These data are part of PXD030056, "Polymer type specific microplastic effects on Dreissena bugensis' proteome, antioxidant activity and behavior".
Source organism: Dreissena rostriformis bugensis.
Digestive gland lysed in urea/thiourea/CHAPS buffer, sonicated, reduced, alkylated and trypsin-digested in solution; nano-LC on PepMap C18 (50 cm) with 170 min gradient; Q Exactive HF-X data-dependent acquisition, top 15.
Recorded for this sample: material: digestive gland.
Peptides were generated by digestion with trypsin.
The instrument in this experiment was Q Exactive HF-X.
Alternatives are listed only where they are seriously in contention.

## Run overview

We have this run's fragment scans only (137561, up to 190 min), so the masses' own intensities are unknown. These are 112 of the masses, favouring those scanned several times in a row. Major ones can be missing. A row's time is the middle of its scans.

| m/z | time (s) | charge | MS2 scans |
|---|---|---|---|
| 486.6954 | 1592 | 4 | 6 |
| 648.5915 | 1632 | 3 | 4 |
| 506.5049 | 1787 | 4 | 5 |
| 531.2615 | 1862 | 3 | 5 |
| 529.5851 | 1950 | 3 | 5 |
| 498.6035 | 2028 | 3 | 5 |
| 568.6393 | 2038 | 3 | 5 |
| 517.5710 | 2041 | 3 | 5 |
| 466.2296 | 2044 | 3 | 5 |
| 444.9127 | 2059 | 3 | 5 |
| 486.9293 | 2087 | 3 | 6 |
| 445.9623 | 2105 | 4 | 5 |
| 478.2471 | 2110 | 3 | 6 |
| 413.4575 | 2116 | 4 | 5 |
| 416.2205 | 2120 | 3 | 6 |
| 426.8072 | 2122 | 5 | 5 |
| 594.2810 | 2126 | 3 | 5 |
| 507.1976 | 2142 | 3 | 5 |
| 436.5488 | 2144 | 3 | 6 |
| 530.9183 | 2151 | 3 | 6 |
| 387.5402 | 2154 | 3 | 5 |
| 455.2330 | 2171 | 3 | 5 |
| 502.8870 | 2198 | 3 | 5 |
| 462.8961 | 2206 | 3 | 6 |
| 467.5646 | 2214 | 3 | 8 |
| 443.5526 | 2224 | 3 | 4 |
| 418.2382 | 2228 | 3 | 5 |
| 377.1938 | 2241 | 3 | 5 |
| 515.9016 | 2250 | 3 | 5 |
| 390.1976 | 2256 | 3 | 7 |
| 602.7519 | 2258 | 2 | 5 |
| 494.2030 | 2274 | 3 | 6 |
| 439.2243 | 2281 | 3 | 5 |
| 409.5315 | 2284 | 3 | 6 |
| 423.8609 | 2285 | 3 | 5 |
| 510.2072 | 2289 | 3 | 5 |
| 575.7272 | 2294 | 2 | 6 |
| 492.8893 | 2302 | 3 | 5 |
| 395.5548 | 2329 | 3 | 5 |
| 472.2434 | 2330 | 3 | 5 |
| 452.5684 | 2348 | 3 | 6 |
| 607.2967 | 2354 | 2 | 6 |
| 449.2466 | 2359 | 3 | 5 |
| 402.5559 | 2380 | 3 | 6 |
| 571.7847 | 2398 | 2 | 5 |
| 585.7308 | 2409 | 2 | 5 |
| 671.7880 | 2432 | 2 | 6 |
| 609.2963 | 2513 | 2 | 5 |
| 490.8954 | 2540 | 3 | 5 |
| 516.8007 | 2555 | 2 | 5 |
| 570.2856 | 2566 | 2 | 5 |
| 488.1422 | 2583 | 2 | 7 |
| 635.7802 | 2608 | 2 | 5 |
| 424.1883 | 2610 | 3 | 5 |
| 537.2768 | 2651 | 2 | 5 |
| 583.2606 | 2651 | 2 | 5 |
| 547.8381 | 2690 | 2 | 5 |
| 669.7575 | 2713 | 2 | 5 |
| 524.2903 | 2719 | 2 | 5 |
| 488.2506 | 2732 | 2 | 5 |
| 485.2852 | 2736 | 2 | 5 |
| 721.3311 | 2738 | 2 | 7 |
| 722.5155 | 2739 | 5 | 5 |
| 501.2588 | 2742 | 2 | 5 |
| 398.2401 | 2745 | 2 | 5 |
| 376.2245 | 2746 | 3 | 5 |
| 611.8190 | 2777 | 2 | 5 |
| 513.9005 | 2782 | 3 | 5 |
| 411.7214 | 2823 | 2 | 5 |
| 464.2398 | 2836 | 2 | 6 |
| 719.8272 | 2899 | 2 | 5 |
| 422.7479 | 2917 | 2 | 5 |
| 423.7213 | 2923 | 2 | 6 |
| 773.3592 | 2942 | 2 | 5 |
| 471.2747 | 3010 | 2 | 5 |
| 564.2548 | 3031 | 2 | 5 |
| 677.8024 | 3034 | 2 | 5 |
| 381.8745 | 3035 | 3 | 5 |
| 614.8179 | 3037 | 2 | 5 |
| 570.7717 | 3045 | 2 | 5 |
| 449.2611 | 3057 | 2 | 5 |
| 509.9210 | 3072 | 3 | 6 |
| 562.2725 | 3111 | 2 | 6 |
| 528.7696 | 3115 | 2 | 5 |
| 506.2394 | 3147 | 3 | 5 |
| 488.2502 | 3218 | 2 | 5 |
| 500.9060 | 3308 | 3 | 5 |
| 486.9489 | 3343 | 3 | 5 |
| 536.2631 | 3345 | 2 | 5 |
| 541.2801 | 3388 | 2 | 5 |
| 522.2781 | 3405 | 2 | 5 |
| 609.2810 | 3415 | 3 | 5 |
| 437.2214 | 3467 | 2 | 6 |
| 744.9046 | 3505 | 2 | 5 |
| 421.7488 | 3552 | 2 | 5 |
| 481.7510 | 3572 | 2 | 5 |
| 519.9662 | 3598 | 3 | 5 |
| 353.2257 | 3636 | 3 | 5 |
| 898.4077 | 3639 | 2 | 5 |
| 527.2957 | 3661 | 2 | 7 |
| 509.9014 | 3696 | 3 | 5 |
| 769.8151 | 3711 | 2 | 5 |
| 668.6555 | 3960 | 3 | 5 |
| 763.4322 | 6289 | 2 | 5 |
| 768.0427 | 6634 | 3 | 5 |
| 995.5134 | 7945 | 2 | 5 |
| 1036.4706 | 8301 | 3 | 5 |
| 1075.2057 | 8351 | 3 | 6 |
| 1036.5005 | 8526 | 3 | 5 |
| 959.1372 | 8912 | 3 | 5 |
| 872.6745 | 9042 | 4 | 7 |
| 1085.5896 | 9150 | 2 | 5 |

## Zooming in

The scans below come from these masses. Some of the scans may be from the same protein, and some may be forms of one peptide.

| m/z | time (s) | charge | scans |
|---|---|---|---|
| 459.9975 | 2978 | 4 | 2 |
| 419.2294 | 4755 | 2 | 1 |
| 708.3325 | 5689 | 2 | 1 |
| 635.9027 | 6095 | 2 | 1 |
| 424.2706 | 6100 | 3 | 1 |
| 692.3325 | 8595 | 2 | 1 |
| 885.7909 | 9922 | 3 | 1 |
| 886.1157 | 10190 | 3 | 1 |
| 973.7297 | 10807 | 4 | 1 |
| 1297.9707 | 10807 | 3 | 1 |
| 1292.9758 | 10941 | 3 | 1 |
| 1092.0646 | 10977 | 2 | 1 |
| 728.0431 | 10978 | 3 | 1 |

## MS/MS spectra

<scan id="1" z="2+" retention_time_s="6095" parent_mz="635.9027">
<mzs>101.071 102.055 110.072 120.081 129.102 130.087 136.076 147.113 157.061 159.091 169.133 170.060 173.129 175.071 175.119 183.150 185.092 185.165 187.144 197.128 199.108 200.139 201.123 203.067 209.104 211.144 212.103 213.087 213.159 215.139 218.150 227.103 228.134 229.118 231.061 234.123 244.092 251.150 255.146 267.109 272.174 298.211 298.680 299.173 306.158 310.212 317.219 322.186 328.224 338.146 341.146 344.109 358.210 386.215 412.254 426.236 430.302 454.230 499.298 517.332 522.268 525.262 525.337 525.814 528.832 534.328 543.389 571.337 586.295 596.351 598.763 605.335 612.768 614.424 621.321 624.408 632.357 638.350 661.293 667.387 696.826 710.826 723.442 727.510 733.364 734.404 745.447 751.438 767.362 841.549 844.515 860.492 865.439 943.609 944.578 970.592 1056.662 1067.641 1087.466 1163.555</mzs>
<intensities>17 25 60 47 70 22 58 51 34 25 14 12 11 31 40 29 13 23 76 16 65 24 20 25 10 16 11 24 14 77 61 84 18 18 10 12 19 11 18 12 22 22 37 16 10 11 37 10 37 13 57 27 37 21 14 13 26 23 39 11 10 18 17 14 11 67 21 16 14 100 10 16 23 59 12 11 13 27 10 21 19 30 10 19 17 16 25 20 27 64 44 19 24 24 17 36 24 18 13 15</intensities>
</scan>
Peptide call: TLLVVLDKLEK
Posterior probability: 95%
Peak annotations: 102.055 (Imm-E); 129.102 (y1-H2O); 130.087 (y1-NH3); 147.113 (y1); 187.144 (a2); 197.128 (b2-H2O); 215.139 (b2); 310.212 (b3-H2O); 328.224 (b3); 517.332 (y4); 528.832 (y9 2+); 632.357 (y5); 745.447 (y6); 844.515 (y7); 1056.662 (y9)
Probable co-eluting peptide: SDPENLALLVAK (2+), giving 203.067 (b2); 218.150 (y2); 317.219 (y3); 430.302 (y4); 543.389 (y5); 614.424 (y6); 727.510 (y7); 841.549 (y8); 970.592 (y9); 1067.641 (y10)

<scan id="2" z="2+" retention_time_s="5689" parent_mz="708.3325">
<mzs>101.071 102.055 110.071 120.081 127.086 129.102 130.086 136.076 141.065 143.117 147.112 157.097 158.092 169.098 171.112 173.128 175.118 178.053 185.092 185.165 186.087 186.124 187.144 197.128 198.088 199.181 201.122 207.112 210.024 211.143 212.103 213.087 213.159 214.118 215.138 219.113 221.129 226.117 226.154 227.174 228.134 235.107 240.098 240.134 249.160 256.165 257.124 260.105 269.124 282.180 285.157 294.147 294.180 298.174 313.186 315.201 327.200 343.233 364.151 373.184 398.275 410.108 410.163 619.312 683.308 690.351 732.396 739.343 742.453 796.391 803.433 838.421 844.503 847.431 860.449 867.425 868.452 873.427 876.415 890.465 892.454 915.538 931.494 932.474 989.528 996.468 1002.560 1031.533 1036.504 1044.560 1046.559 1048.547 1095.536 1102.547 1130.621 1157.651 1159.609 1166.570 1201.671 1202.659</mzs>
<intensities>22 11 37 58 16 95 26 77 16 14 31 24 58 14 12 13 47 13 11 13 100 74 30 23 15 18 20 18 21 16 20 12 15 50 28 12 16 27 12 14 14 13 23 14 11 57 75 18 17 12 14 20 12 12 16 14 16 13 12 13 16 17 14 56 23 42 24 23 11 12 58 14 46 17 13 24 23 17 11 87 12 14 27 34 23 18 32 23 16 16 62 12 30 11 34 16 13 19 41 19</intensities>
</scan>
Peptide call: NAAYEAIM[Oxidation]ELM[Oxidation]K
Posterior probability: 99%
Peak annotations: 102.055 (Imm-E); 129.102 (y1-H2O); 130.086 (y1-NH3); 136.076 (Imm-Y); 147.112 (y1); 158.092 (a2); 186.087 (b2); 240.098 (b3-NH3); 257.124 (b3); 294.147 (y2); 343.233 (y3-CH4SO); 619.312 (y5-CH4SO); 683.308 (y5); 732.396 (y6-CH4SO); 796.391 (y6); 803.433 (y7-CH4SO); 867.425 (y7); 932.474 (y8-CH4SO); 996.468 (y8); 1095.536 (y9-CH4SO); 1166.570 (y10-CH4SO)

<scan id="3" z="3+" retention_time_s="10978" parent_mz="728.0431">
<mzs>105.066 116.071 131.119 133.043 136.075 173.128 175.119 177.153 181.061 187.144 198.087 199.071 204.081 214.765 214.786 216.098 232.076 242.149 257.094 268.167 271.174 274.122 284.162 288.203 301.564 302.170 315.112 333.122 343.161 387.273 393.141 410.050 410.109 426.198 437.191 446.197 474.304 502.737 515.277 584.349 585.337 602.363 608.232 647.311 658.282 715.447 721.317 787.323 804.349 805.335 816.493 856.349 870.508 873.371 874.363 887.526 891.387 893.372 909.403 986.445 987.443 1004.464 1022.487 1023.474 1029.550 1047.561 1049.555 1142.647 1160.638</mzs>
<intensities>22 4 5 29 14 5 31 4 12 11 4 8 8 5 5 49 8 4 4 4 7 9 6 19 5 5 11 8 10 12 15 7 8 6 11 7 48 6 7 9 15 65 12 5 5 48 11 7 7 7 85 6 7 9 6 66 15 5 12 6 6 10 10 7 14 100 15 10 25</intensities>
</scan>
Peptide call: SQYNDLTSLLC[Carbamidomethyl]ATLQSVLR
Posterior probability: 99%
Peak annotations: 133.043 (Imm-C(cam)); 136.075 (Imm-Y); 175.119 (y1); 198.087 (b2-H2O); 199.071 (b2-NH3); 204.081 (C[Carbamidomethyl]A-CO internal); 216.098 (b2); 232.076 (C[Carbamidomethyl]A internal); 242.149 (LQ internal); 271.174 (y2-NH3); 274.122 (LC[Carbamidomethyl] internal); 284.162 (LTS-H2O internal); 288.203 (y2); 302.170 (LTS internal); 315.112 (C[Carbamidomethyl]AT-H2O internal); 333.122 (C[Carbamidomethyl]AT internal); 343.161 (NDL internal); 387.273 (y3); 393.141 (YND internal); 474.304 (y4); 515.277 (y9-H2O 2+); 584.349 (y5-H2O); 585.337 (y5-NH3); 602.363 (y5); 608.232 (b5); 715.447 (y6); 721.317 (b6); 804.349 (b7-H2O); 805.335 (b7-NH3); 816.493 (y7); 870.508 (y8-NH3); 887.526 (y8); 891.387 (b8-H2O); 909.403 (b8); 1004.464 (b9-H2O); 1022.487 (b9); 1029.550 (y9-H2O); 1047.561 (y9); 1142.647 (y10-H2O); 1160.638 (y10)

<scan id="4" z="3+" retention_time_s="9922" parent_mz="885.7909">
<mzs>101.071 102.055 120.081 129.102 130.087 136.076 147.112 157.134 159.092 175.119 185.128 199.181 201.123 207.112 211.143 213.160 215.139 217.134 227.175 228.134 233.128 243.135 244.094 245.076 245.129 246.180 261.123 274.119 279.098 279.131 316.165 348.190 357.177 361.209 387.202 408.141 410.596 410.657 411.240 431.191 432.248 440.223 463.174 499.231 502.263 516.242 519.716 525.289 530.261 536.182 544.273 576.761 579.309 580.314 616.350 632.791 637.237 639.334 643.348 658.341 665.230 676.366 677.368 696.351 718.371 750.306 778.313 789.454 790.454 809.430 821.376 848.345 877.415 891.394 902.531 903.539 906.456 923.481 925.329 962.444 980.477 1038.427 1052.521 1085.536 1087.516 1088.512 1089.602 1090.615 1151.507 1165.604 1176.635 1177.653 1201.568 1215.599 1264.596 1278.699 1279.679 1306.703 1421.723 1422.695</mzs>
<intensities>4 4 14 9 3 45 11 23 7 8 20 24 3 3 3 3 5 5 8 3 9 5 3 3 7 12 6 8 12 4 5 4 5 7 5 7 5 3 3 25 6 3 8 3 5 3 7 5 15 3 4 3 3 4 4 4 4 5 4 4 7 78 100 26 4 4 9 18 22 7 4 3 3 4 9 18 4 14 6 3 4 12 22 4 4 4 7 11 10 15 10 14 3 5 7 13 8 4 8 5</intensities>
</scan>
Peptide call: ILPYC[Carbamidomethyl]DEIM[Oxidation]LLLLENLGNGGVHR
Posterior probability: 98%
Peak annotations: 102.055 (Imm-E); 136.076 (Imm-Y); 175.119 (y1); 199.181 (a2); 227.175 (b2); 357.177 (LEN internal); 411.240 (y3); 525.289 (y5); 536.182 (PYC[Carbamidomethyl]D internal); 639.334 (y6); 696.351 (y7); 809.430 (y8); 891.394 (b7); 906.456 (y9-NH3); 923.481 (y9); 1052.521 (y10); 1087.516 (b9-CH4SO); 1088.512 (b9-CH4SO M+1); 1151.507 (b9); 1165.604 (y11); 1264.596 (b10); 1278.699 (y12)

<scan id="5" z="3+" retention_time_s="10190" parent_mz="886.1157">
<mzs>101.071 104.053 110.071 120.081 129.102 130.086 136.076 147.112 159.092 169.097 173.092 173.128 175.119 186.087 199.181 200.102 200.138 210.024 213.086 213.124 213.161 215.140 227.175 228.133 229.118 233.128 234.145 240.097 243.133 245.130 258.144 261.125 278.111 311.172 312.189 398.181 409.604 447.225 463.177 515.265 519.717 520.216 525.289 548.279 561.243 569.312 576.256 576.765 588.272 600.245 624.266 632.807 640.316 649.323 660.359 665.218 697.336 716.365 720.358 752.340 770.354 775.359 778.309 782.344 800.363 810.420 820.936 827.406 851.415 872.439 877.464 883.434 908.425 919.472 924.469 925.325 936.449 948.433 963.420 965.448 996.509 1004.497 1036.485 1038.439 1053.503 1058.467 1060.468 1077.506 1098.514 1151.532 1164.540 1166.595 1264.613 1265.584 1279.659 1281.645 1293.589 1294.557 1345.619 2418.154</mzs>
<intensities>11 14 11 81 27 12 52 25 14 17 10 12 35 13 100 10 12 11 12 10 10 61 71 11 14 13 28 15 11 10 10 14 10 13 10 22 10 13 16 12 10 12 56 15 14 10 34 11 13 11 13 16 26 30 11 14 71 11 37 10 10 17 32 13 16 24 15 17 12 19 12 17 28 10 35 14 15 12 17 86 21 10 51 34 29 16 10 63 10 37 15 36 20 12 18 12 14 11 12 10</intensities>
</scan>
Relative to scan 4, this peptide measures about 0.97 Da heavier. Shared peaks include scan 4's b2, b9, b10, y1 and y5. Moved by the same mass: scan 4's y6 to 640.316, y7 to 697.336, y8 to 810.420, y9 to 924.469, y10 to 1053.503.
Peptide call: ILPYC[Carbamidomethyl]DEIM[Oxidation]LLLLENLGN[Deamidated]GGVHR
Posterior probability: 95%
Peak annotations: 104.053 (Imm-M); 110.071 (Imm-H); 136.076 (Imm-Y); 175.119 (y1); 199.181 (a2); 227.175 (b2); 525.289 (y5); 640.316 (y6); 697.336 (y7); 778.309 (PYC[Carbamidomethyl]DEI internal); 810.420 (y8); 924.469 (y9); 996.509 (y18-H2O 2+); 1036.485 (y10-NH3); 1053.503 (y10); 1151.532 (b9); 1166.595 (y11); 1264.613 (b10); 1279.659 (y12)

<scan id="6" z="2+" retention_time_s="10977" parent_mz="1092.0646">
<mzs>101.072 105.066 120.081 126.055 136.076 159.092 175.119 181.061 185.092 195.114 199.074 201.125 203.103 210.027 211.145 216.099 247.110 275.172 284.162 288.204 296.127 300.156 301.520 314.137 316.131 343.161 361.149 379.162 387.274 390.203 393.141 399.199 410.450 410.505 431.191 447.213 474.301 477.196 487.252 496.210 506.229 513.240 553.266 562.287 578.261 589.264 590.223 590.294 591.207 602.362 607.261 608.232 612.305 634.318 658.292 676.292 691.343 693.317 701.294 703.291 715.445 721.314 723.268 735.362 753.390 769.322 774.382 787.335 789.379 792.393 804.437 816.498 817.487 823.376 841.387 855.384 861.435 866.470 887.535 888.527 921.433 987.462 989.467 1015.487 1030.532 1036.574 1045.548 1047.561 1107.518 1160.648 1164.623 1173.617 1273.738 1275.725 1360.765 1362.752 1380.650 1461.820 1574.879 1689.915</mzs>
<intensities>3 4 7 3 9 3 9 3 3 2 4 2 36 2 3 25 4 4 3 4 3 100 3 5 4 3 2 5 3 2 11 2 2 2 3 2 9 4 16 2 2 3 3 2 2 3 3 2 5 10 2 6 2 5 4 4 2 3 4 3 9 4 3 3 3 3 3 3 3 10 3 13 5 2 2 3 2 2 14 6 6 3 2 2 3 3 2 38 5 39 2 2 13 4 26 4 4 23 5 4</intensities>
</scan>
Peptide call: SQYNDLTSLLC[Carbamidomethyl]ATLQSVLR selected as M+1
Posterior probability: 99%
Peak annotations: 101.072 (Imm-Q); 136.076 (Imm-Y); 175.119 (y1); 199.074 (b2-NH3); 201.125 (SL internal); 216.099 (b2); 288.204 (y2); 343.161 (NDL internal); 361.149 (b3-H2O); 379.162 (b3); 387.274 (y3); 393.141 (YND internal); 474.301 (y4); 506.229 (YNDL internal); 590.223 (b5-H2O); 591.207 (b5-NH3); 602.362 (y5); 608.232 (b5); 693.317 (a6); 715.445 (y6); 721.314 (b6); 816.498 (y7); 887.535 (y8); 1030.532 (y9-NH3); 1047.561 (y9); 1160.648 (y10); 1273.738 (y11); 1360.765 (y12); 1461.820 (y13); 1574.879 (y14); 1689.915 (y15)

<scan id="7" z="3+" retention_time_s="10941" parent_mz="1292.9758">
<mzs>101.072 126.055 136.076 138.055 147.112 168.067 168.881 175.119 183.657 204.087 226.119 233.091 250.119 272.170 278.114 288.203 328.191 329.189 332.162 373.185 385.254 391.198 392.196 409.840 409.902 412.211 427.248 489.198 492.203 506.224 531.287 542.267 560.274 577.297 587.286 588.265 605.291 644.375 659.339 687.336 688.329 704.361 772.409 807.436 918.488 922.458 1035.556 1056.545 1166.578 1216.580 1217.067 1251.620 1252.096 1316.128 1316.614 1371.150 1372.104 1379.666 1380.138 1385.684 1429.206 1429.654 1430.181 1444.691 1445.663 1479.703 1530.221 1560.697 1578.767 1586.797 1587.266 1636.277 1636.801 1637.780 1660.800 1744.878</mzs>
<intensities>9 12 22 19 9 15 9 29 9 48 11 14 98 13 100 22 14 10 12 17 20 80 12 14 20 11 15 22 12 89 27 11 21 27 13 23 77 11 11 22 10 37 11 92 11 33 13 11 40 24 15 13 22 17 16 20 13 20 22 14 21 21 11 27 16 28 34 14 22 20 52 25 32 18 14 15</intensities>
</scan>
Peptide call: NYLDVVLTTVQQATQAQVDKTDYDMIDYLNELR selected as M+1
Posterior probability: 50%
Next best: NYLDVVLTTVQQATQAQ[Deamidated]VDKTDYDMIDYLNELR, 20%; NYLDVVLTTVQQATQ[Deamidated]AQVDKTDYDMIDYLNELR, 20%
Peak annotations under the best match: 101.072 (Imm-Q); 136.076 (Imm-Y); 175.119 (y1); 250.119 (a2); 278.114 (b2); 288.203 (y2); 373.185 (b3-H2O); 391.198 (b3); 489.198 (b4-NH3); 506.224 (b4); 531.287 (y4); 577.297 (a5); 587.286 (b5-H2O); 588.265 (b5-NH3); 605.291 (b5); 644.375 (y5); 687.336 (b6-NH3); 704.361 (b6); 807.436 (y6); 918.488 (b8); 922.458 (y7); 1035.556 (y8); 1166.578 (y9); 1371.150 (y23-NH3 2+); 1379.666 (y23 2+); 1429.206 (y24 2+); 1444.691 (y11); 1479.703 (y25 2+); 1530.221 (y26 2+); 1586.797 (y27 2+)

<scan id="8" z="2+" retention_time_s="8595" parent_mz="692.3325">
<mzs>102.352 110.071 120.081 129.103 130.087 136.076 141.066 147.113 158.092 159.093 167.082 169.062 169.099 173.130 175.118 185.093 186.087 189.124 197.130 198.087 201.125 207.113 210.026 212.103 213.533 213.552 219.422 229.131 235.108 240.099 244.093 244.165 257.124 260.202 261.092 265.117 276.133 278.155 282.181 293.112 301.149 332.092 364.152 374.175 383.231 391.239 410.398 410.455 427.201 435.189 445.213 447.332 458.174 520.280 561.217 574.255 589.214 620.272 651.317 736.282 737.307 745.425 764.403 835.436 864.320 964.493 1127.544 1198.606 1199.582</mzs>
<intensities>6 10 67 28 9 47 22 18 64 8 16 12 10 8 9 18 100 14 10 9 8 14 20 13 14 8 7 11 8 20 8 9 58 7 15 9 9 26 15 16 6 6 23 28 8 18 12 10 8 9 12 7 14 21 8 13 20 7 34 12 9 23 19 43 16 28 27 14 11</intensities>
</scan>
Against scan 2, this peptide measures about 32.00 Da lighter. Recurring here: scan 2's b2, b3 and y1. Moved by the same mass: scan 2's y5 to 651.317, y6 to 764.403, y7 to 835.436.
Peptide call: NAAYEAIMELMK
Posterior probability: 99%
Peak annotations: 129.103 (y1-H2O); 130.087 (y1-NH3); 136.076 (Imm-Y); 147.113 (y1); 158.092 (a2); 169.062 (b2-NH3); 186.087 (b2); 207.113 (AY-CO internal); 229.131 (a3); 235.108 (AY internal); 240.099 (b3-NH3); 257.124 (b3); 261.092 (ME internal); 265.117 (YE-CO internal); 278.155 (y2); 293.112 (YE internal); 364.152 (AYE internal); 374.175 (IME internal); 391.239 (y3); 435.189 (AAYE internal); 445.213 (EAIM internal); 520.280 (y4); 620.272 (b6); 651.317 (y5); 764.403 (y6); 835.436 (y7); 964.493 (y8); 1127.544 (y9); 1198.606 (y10)

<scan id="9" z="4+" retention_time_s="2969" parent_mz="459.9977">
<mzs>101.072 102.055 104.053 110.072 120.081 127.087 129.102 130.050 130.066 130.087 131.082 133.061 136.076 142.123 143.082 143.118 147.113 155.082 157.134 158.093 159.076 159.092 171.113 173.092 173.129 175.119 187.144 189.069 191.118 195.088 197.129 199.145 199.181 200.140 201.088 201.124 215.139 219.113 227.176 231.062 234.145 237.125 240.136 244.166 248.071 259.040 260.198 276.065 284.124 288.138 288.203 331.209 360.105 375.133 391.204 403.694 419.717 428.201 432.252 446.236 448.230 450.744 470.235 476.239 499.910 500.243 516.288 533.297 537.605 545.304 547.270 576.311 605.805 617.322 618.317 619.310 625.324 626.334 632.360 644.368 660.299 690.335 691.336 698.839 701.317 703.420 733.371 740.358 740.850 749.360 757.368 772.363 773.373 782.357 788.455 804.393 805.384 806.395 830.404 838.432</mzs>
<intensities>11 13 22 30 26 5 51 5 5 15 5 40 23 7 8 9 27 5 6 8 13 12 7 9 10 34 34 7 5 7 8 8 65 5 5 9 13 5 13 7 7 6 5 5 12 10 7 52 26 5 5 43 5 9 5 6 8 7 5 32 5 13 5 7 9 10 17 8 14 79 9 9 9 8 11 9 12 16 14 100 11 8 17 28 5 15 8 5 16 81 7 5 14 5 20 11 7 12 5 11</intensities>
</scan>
Peptide call: LIITADRTDGHQNNLR
Posterior probability: 99%
Peak annotations: 101.072 (Imm-Q); 110.072 (Imm-H); 158.093 (y1-NH3); 175.119 (y1); 199.181 (a2); 227.176 (b2); 288.203 (y2); 391.204 (y6 2+); 419.717 (y7 2+); 470.235 (QNNL internal); 499.910 (y13 3+); 500.243 (y13 3+ M+1); 516.288 (y4); 537.605 (y14 3+); 605.805 (y10 2+); 698.839 (y12 2+); 740.358 (y13-H2O 2+); 740.850 (y13-NH3 2+); 749.360 (y13 2+); 838.432 (y7)

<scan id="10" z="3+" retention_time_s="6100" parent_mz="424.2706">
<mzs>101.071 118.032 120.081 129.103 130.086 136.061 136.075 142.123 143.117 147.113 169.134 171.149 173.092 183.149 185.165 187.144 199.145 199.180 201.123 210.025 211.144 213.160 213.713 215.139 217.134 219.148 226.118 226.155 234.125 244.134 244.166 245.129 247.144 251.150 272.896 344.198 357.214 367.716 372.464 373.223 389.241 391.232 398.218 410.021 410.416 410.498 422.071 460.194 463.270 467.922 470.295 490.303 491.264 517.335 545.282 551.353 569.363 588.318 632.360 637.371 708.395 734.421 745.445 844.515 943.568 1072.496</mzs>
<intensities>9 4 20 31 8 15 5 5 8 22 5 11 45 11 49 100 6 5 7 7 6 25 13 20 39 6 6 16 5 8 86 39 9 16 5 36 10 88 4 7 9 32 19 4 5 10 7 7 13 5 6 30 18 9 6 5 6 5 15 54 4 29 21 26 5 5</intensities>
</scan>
The same neutral mass as scan 1, at another charge and at about the same time. The peaks in common include scan 1's b2, y1, y4, y5, y6 and y7.
Peptide call: TLLVVLDKLEK
Posterior probability: 99%
Peak annotations: 129.103 (y1-H2O); 130.086 (y1-NH3); 147.113 (y1); 187.144 (a2); 215.139 (b2); 357.214 (LDK internal); 373.223 (y6 2+); 389.241 (y3); 470.295 (LDKL internal); 517.335 (y4); 632.360 (y5); 745.445 (y6); 844.515 (y7)

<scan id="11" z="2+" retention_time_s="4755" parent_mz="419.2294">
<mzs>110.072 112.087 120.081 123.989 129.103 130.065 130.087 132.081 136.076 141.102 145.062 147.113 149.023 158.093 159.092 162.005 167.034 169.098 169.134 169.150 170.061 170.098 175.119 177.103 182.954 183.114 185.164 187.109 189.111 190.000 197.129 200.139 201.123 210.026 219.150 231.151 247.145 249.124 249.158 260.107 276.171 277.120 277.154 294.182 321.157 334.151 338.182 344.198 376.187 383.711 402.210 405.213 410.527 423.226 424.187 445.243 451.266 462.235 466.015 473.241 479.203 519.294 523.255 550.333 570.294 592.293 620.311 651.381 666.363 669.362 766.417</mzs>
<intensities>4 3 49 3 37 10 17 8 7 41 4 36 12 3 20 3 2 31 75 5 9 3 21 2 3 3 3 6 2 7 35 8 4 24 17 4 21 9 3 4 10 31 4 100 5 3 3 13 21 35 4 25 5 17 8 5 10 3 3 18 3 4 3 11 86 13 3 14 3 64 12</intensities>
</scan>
Peptide call: APVFEFK
Posterior probability: 98%
Peak annotations: 120.081 (Imm-F); 129.103 (y1-H2O); 130.087 (y1-NH3); 141.102 (a2); 147.113 (y1); 169.098 (b2); 169.134 (PV-CO internal); 197.129 (PV internal); 219.150 (VF-CO internal); 247.145 (VF internal); 249.124 (FE-CO internal); 276.171 (y2-H2O); 277.120 (FE internal); 277.154 (y2-NH3); 294.182 (y2); 344.198 (PVF internal); 376.187 (VFE internal); 383.711 (y6 2+); 405.213 (y3-H2O); 423.226 (y3); 424.187 (FEF internal); 473.241 (PVFE internal); 523.255 (VFEF internal); 570.294 (y4); 620.311 (PVFEF internal); 669.362 (y5); 766.417 (y6)

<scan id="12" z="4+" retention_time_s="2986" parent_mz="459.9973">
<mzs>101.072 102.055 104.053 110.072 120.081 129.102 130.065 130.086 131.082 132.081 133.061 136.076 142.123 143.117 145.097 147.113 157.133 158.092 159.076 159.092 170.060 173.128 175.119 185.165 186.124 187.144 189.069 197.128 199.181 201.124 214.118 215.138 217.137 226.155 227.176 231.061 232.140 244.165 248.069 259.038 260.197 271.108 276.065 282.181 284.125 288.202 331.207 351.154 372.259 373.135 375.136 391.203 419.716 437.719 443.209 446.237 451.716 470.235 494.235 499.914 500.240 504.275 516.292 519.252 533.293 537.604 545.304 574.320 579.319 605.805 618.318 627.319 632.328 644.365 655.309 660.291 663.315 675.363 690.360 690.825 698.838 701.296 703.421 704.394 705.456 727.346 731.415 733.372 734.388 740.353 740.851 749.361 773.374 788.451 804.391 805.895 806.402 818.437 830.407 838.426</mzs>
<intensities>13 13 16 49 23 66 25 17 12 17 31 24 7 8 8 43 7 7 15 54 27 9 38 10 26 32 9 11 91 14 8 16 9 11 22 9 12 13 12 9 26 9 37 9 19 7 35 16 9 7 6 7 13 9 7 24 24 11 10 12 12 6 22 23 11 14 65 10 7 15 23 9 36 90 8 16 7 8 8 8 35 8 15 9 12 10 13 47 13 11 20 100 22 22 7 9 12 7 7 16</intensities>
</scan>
Same precursor as scan 9 and at about the same time. Shared peaks include scan 9's y6 2+, y7, y7 2+, y10 2+, y12 2+, y13 2+, y13 3+ and y14 3+.
Peptide call: LIITADRTDGHQNNLR
Posterior probability: 99%
Peak annotations: 101.072 (Imm-Q); 110.072 (Imm-H); 158.092 (y1-NH3); 175.119 (y1); 199.181 (a2); 227.176 (b2); 288.202 (y2); 391.203 (y6 2+); 419.716 (y7 2+); 470.235 (QNNL internal); 499.914 (y13 3+); 516.292 (y4); 537.604 (y14 3+); 605.805 (y10 2+); 627.319 (y5-NH3); 663.315 (y11 2+); 698.838 (y12 2+); 740.353 (y13-H2O 2+); 740.851 (y13-NH3 2+); 749.361 (y13 2+); 805.895 (y14 2+); 806.402 (y14 2+ M+1); 838.426 (y7)

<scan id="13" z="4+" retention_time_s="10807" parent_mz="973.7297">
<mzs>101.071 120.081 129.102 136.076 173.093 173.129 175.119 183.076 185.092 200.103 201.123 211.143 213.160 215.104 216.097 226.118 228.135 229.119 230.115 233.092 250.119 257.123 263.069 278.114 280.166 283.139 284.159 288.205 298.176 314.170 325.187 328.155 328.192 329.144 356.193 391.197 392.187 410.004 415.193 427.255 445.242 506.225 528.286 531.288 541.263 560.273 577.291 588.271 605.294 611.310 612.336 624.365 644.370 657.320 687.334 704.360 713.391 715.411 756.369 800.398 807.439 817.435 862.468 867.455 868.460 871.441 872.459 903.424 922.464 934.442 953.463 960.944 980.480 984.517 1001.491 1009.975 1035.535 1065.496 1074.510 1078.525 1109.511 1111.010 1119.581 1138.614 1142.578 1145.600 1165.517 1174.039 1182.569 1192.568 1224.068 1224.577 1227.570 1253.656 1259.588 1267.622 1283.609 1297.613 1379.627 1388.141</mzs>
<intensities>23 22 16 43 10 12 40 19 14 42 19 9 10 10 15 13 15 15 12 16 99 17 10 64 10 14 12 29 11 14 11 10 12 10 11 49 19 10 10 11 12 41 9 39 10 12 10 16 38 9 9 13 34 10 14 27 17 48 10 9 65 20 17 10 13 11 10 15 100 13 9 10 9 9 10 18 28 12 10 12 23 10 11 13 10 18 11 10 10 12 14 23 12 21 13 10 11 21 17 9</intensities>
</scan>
Peptide call: NYLDVVLTTVQQATQAQVDKTDYDM[Oxidation]IDYLNELR
Posterior probability: 99%
Peak annotations: 101.071 (Imm-Q); 136.076 (Imm-Y); 173.093 (AT internal); 173.129 (TV-CO internal); 175.119 (y1); 200.103 (QA internal); 201.123 (TV internal); 213.160 (VL internal); 215.104 (DV internal); 228.135 (VQ internal); 229.119 (LD internal); 230.115 (TQ internal); 250.119 (a2); 257.123 (QQ internal); 263.069 (DM[Oxidation] internal); 278.114 (b2); 288.205 (y2); 314.170 (y5-NH3 2+); 356.193 (VQQ internal); 391.197 (b3); 427.255 (LDVV internal); 506.225 (b4); 531.288 (y4); 588.271 (b5-NH3); 605.294 (b5); 644.370 (y5); 687.334 (b6-NH3); 704.360 (b6); 807.439 (y6); 817.435 (b7); 922.464 (y7); 1009.975 (y16 2+); 1035.535 (y8); 1065.496 (y17-NH3 2+); 1109.511 (y18 2+); 1182.569 (y9); 1224.068 (y20 2+); 1224.577 (y20 2+ M+1); 1259.588 (y21 2+); 1297.613 (y10)

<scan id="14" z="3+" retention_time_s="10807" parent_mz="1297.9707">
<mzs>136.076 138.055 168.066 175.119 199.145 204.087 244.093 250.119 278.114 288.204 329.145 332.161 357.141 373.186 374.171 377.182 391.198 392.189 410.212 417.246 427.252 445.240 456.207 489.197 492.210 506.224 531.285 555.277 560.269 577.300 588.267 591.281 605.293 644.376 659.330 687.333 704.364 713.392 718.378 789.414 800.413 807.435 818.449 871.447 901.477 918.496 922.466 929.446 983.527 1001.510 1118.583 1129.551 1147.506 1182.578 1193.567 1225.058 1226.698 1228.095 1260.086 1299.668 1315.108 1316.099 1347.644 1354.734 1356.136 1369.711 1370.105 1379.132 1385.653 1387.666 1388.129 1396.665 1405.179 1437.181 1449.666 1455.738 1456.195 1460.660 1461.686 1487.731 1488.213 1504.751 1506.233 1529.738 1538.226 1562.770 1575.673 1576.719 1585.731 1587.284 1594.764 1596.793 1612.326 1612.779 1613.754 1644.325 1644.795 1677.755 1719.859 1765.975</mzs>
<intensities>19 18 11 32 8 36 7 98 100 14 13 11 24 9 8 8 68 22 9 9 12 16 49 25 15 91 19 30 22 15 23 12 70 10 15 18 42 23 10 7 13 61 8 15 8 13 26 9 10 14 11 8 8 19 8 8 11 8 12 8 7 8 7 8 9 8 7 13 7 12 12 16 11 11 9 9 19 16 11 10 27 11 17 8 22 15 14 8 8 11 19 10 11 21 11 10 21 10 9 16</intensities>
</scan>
The same neutral mass as scan 13, in a different charge state and at about the same time. Shared peaks include that scan's b6, y1, y2, y4, y5, y6, y7 and y9.
Peptide call: NYLDVVLTTVQQATQAQVDKTDYDM[Oxidation]IDYLNELR
Posterior probability: 99%
Peak annotations: 136.076 (Imm-Y); 175.119 (y1); 199.145 (VV internal); 244.093 (NE internal); 250.119 (a2); 278.114 (b2); 288.204 (y2); 373.186 (b3-H2O); 374.171 (b3-NH3); 391.198 (b3); 417.246 (y3); 489.197 (b4-NH3); 506.224 (b4); 531.285 (y4); 577.300 (a5); 588.267 (b5-NH3); 605.293 (b5); 644.376 (y5); 687.333 (b6-NH3); 704.364 (b6); 789.414 (y6-H2O); 800.413 (b7-NH3); 807.435 (y6); 901.477 (b8-NH3); 918.496 (b8); 922.466 (y7); 1118.583 (y9-CH4SO); 1182.578 (y9); 1315.108 (y22-NH3 2+); 1379.132 (y23-NH3 2+); 1387.666 (y23 2+); 1405.179 (y24-CH4SO 2+); 1437.181 (y24 2+); 1460.660 (y11); 1487.731 (y25 2+); 1506.233 (y26-CH4SO 2+); 1529.738 (y26-NH3 2+); 1538.226 (y26 2+); 1562.770 (y27-CH4SO 2+); 1575.673 (y12); 1594.764 (y27 2+); 1644.325 (y28 2+)

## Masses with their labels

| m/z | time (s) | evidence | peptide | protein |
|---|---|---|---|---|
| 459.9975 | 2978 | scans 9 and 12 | LIITADRTDGHQNNLR | Importin N-terminal domain-containing protein (A0A9D4IFS8) |
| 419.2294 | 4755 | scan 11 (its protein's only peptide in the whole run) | APVFEFK | Bis(monoacylglycero)phosphate synthase CLN5 (A0A9D4QHM3) (rests on one peptide) |
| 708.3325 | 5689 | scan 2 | NAAYEAIM[Oxidation]ELM[Oxidation]K | Importin N-terminal domain-containing protein (A0A9D4IFS8) |
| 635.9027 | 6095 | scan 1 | TLLVVLDKLEK | Importin N-terminal domain-containing protein (A0A9D4IFS8) |
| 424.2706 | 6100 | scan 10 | TLLVVLDKLEK | Importin N-terminal domain-containing protein (A0A9D4IFS8) |
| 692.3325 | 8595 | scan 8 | NAAYEAIMELMK | Importin N-terminal domain-containing protein (A0A9D4IFS8) |
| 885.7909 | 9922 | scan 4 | ILPYC[Carbamidomethyl]DEIM[Oxidation]LLLLENLGNGGVHR | Importin N-terminal domain-containing protein (A0A9D4IFS8) |
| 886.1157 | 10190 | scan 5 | ILPYC[Carbamidomethyl]DEIM[Oxidation]LLLLENLGN[Deamidated]GGVHR | Importin N-terminal domain-containing protein (A0A9D4IFS8) |
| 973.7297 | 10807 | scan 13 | NYLDVVLTTVQQATQAQVDKTDYDM[Oxidation]IDYLNELR | Importin N-terminal domain-containing protein (A0A9D4IFS8) |
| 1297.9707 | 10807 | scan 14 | NYLDVVLTTVQQATQAQVDKTDYDM[Oxidation]IDYLNELR | Importin N-terminal domain-containing protein (A0A9D4IFS8) |
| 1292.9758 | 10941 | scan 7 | NYLDVVLTTVQQATQAQVDKTDYDMIDYLNELR selected as M+1 (uncertain) | Importin N-terminal domain-containing protein (A0A9D4IFS8) |
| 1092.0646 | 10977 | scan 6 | SQYNDLTSLLC[Carbamidomethyl]ATLQSVLR selected as M+1 | Importin N-terminal domain-containing protein (A0A9D4IFS8) |
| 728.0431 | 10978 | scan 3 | SQYNDLTSLLC[Carbamidomethyl]ATLQSVLR | Importin N-terminal domain-containing protein (A0A9D4IFS8) |

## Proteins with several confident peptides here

- Scans 1, 2, 3, 4, 5, 6, 7, 8, 9, 10, 12, 13 and 14: 6 peptides of Importin N-terminal domain-containing protein (DPMN_172139, A0A9D4IFS8, Dreissena polymorpha). These scans cover residues 510-537, 550-560, 575-593, 686-708 and 731-763 of its 879 residues.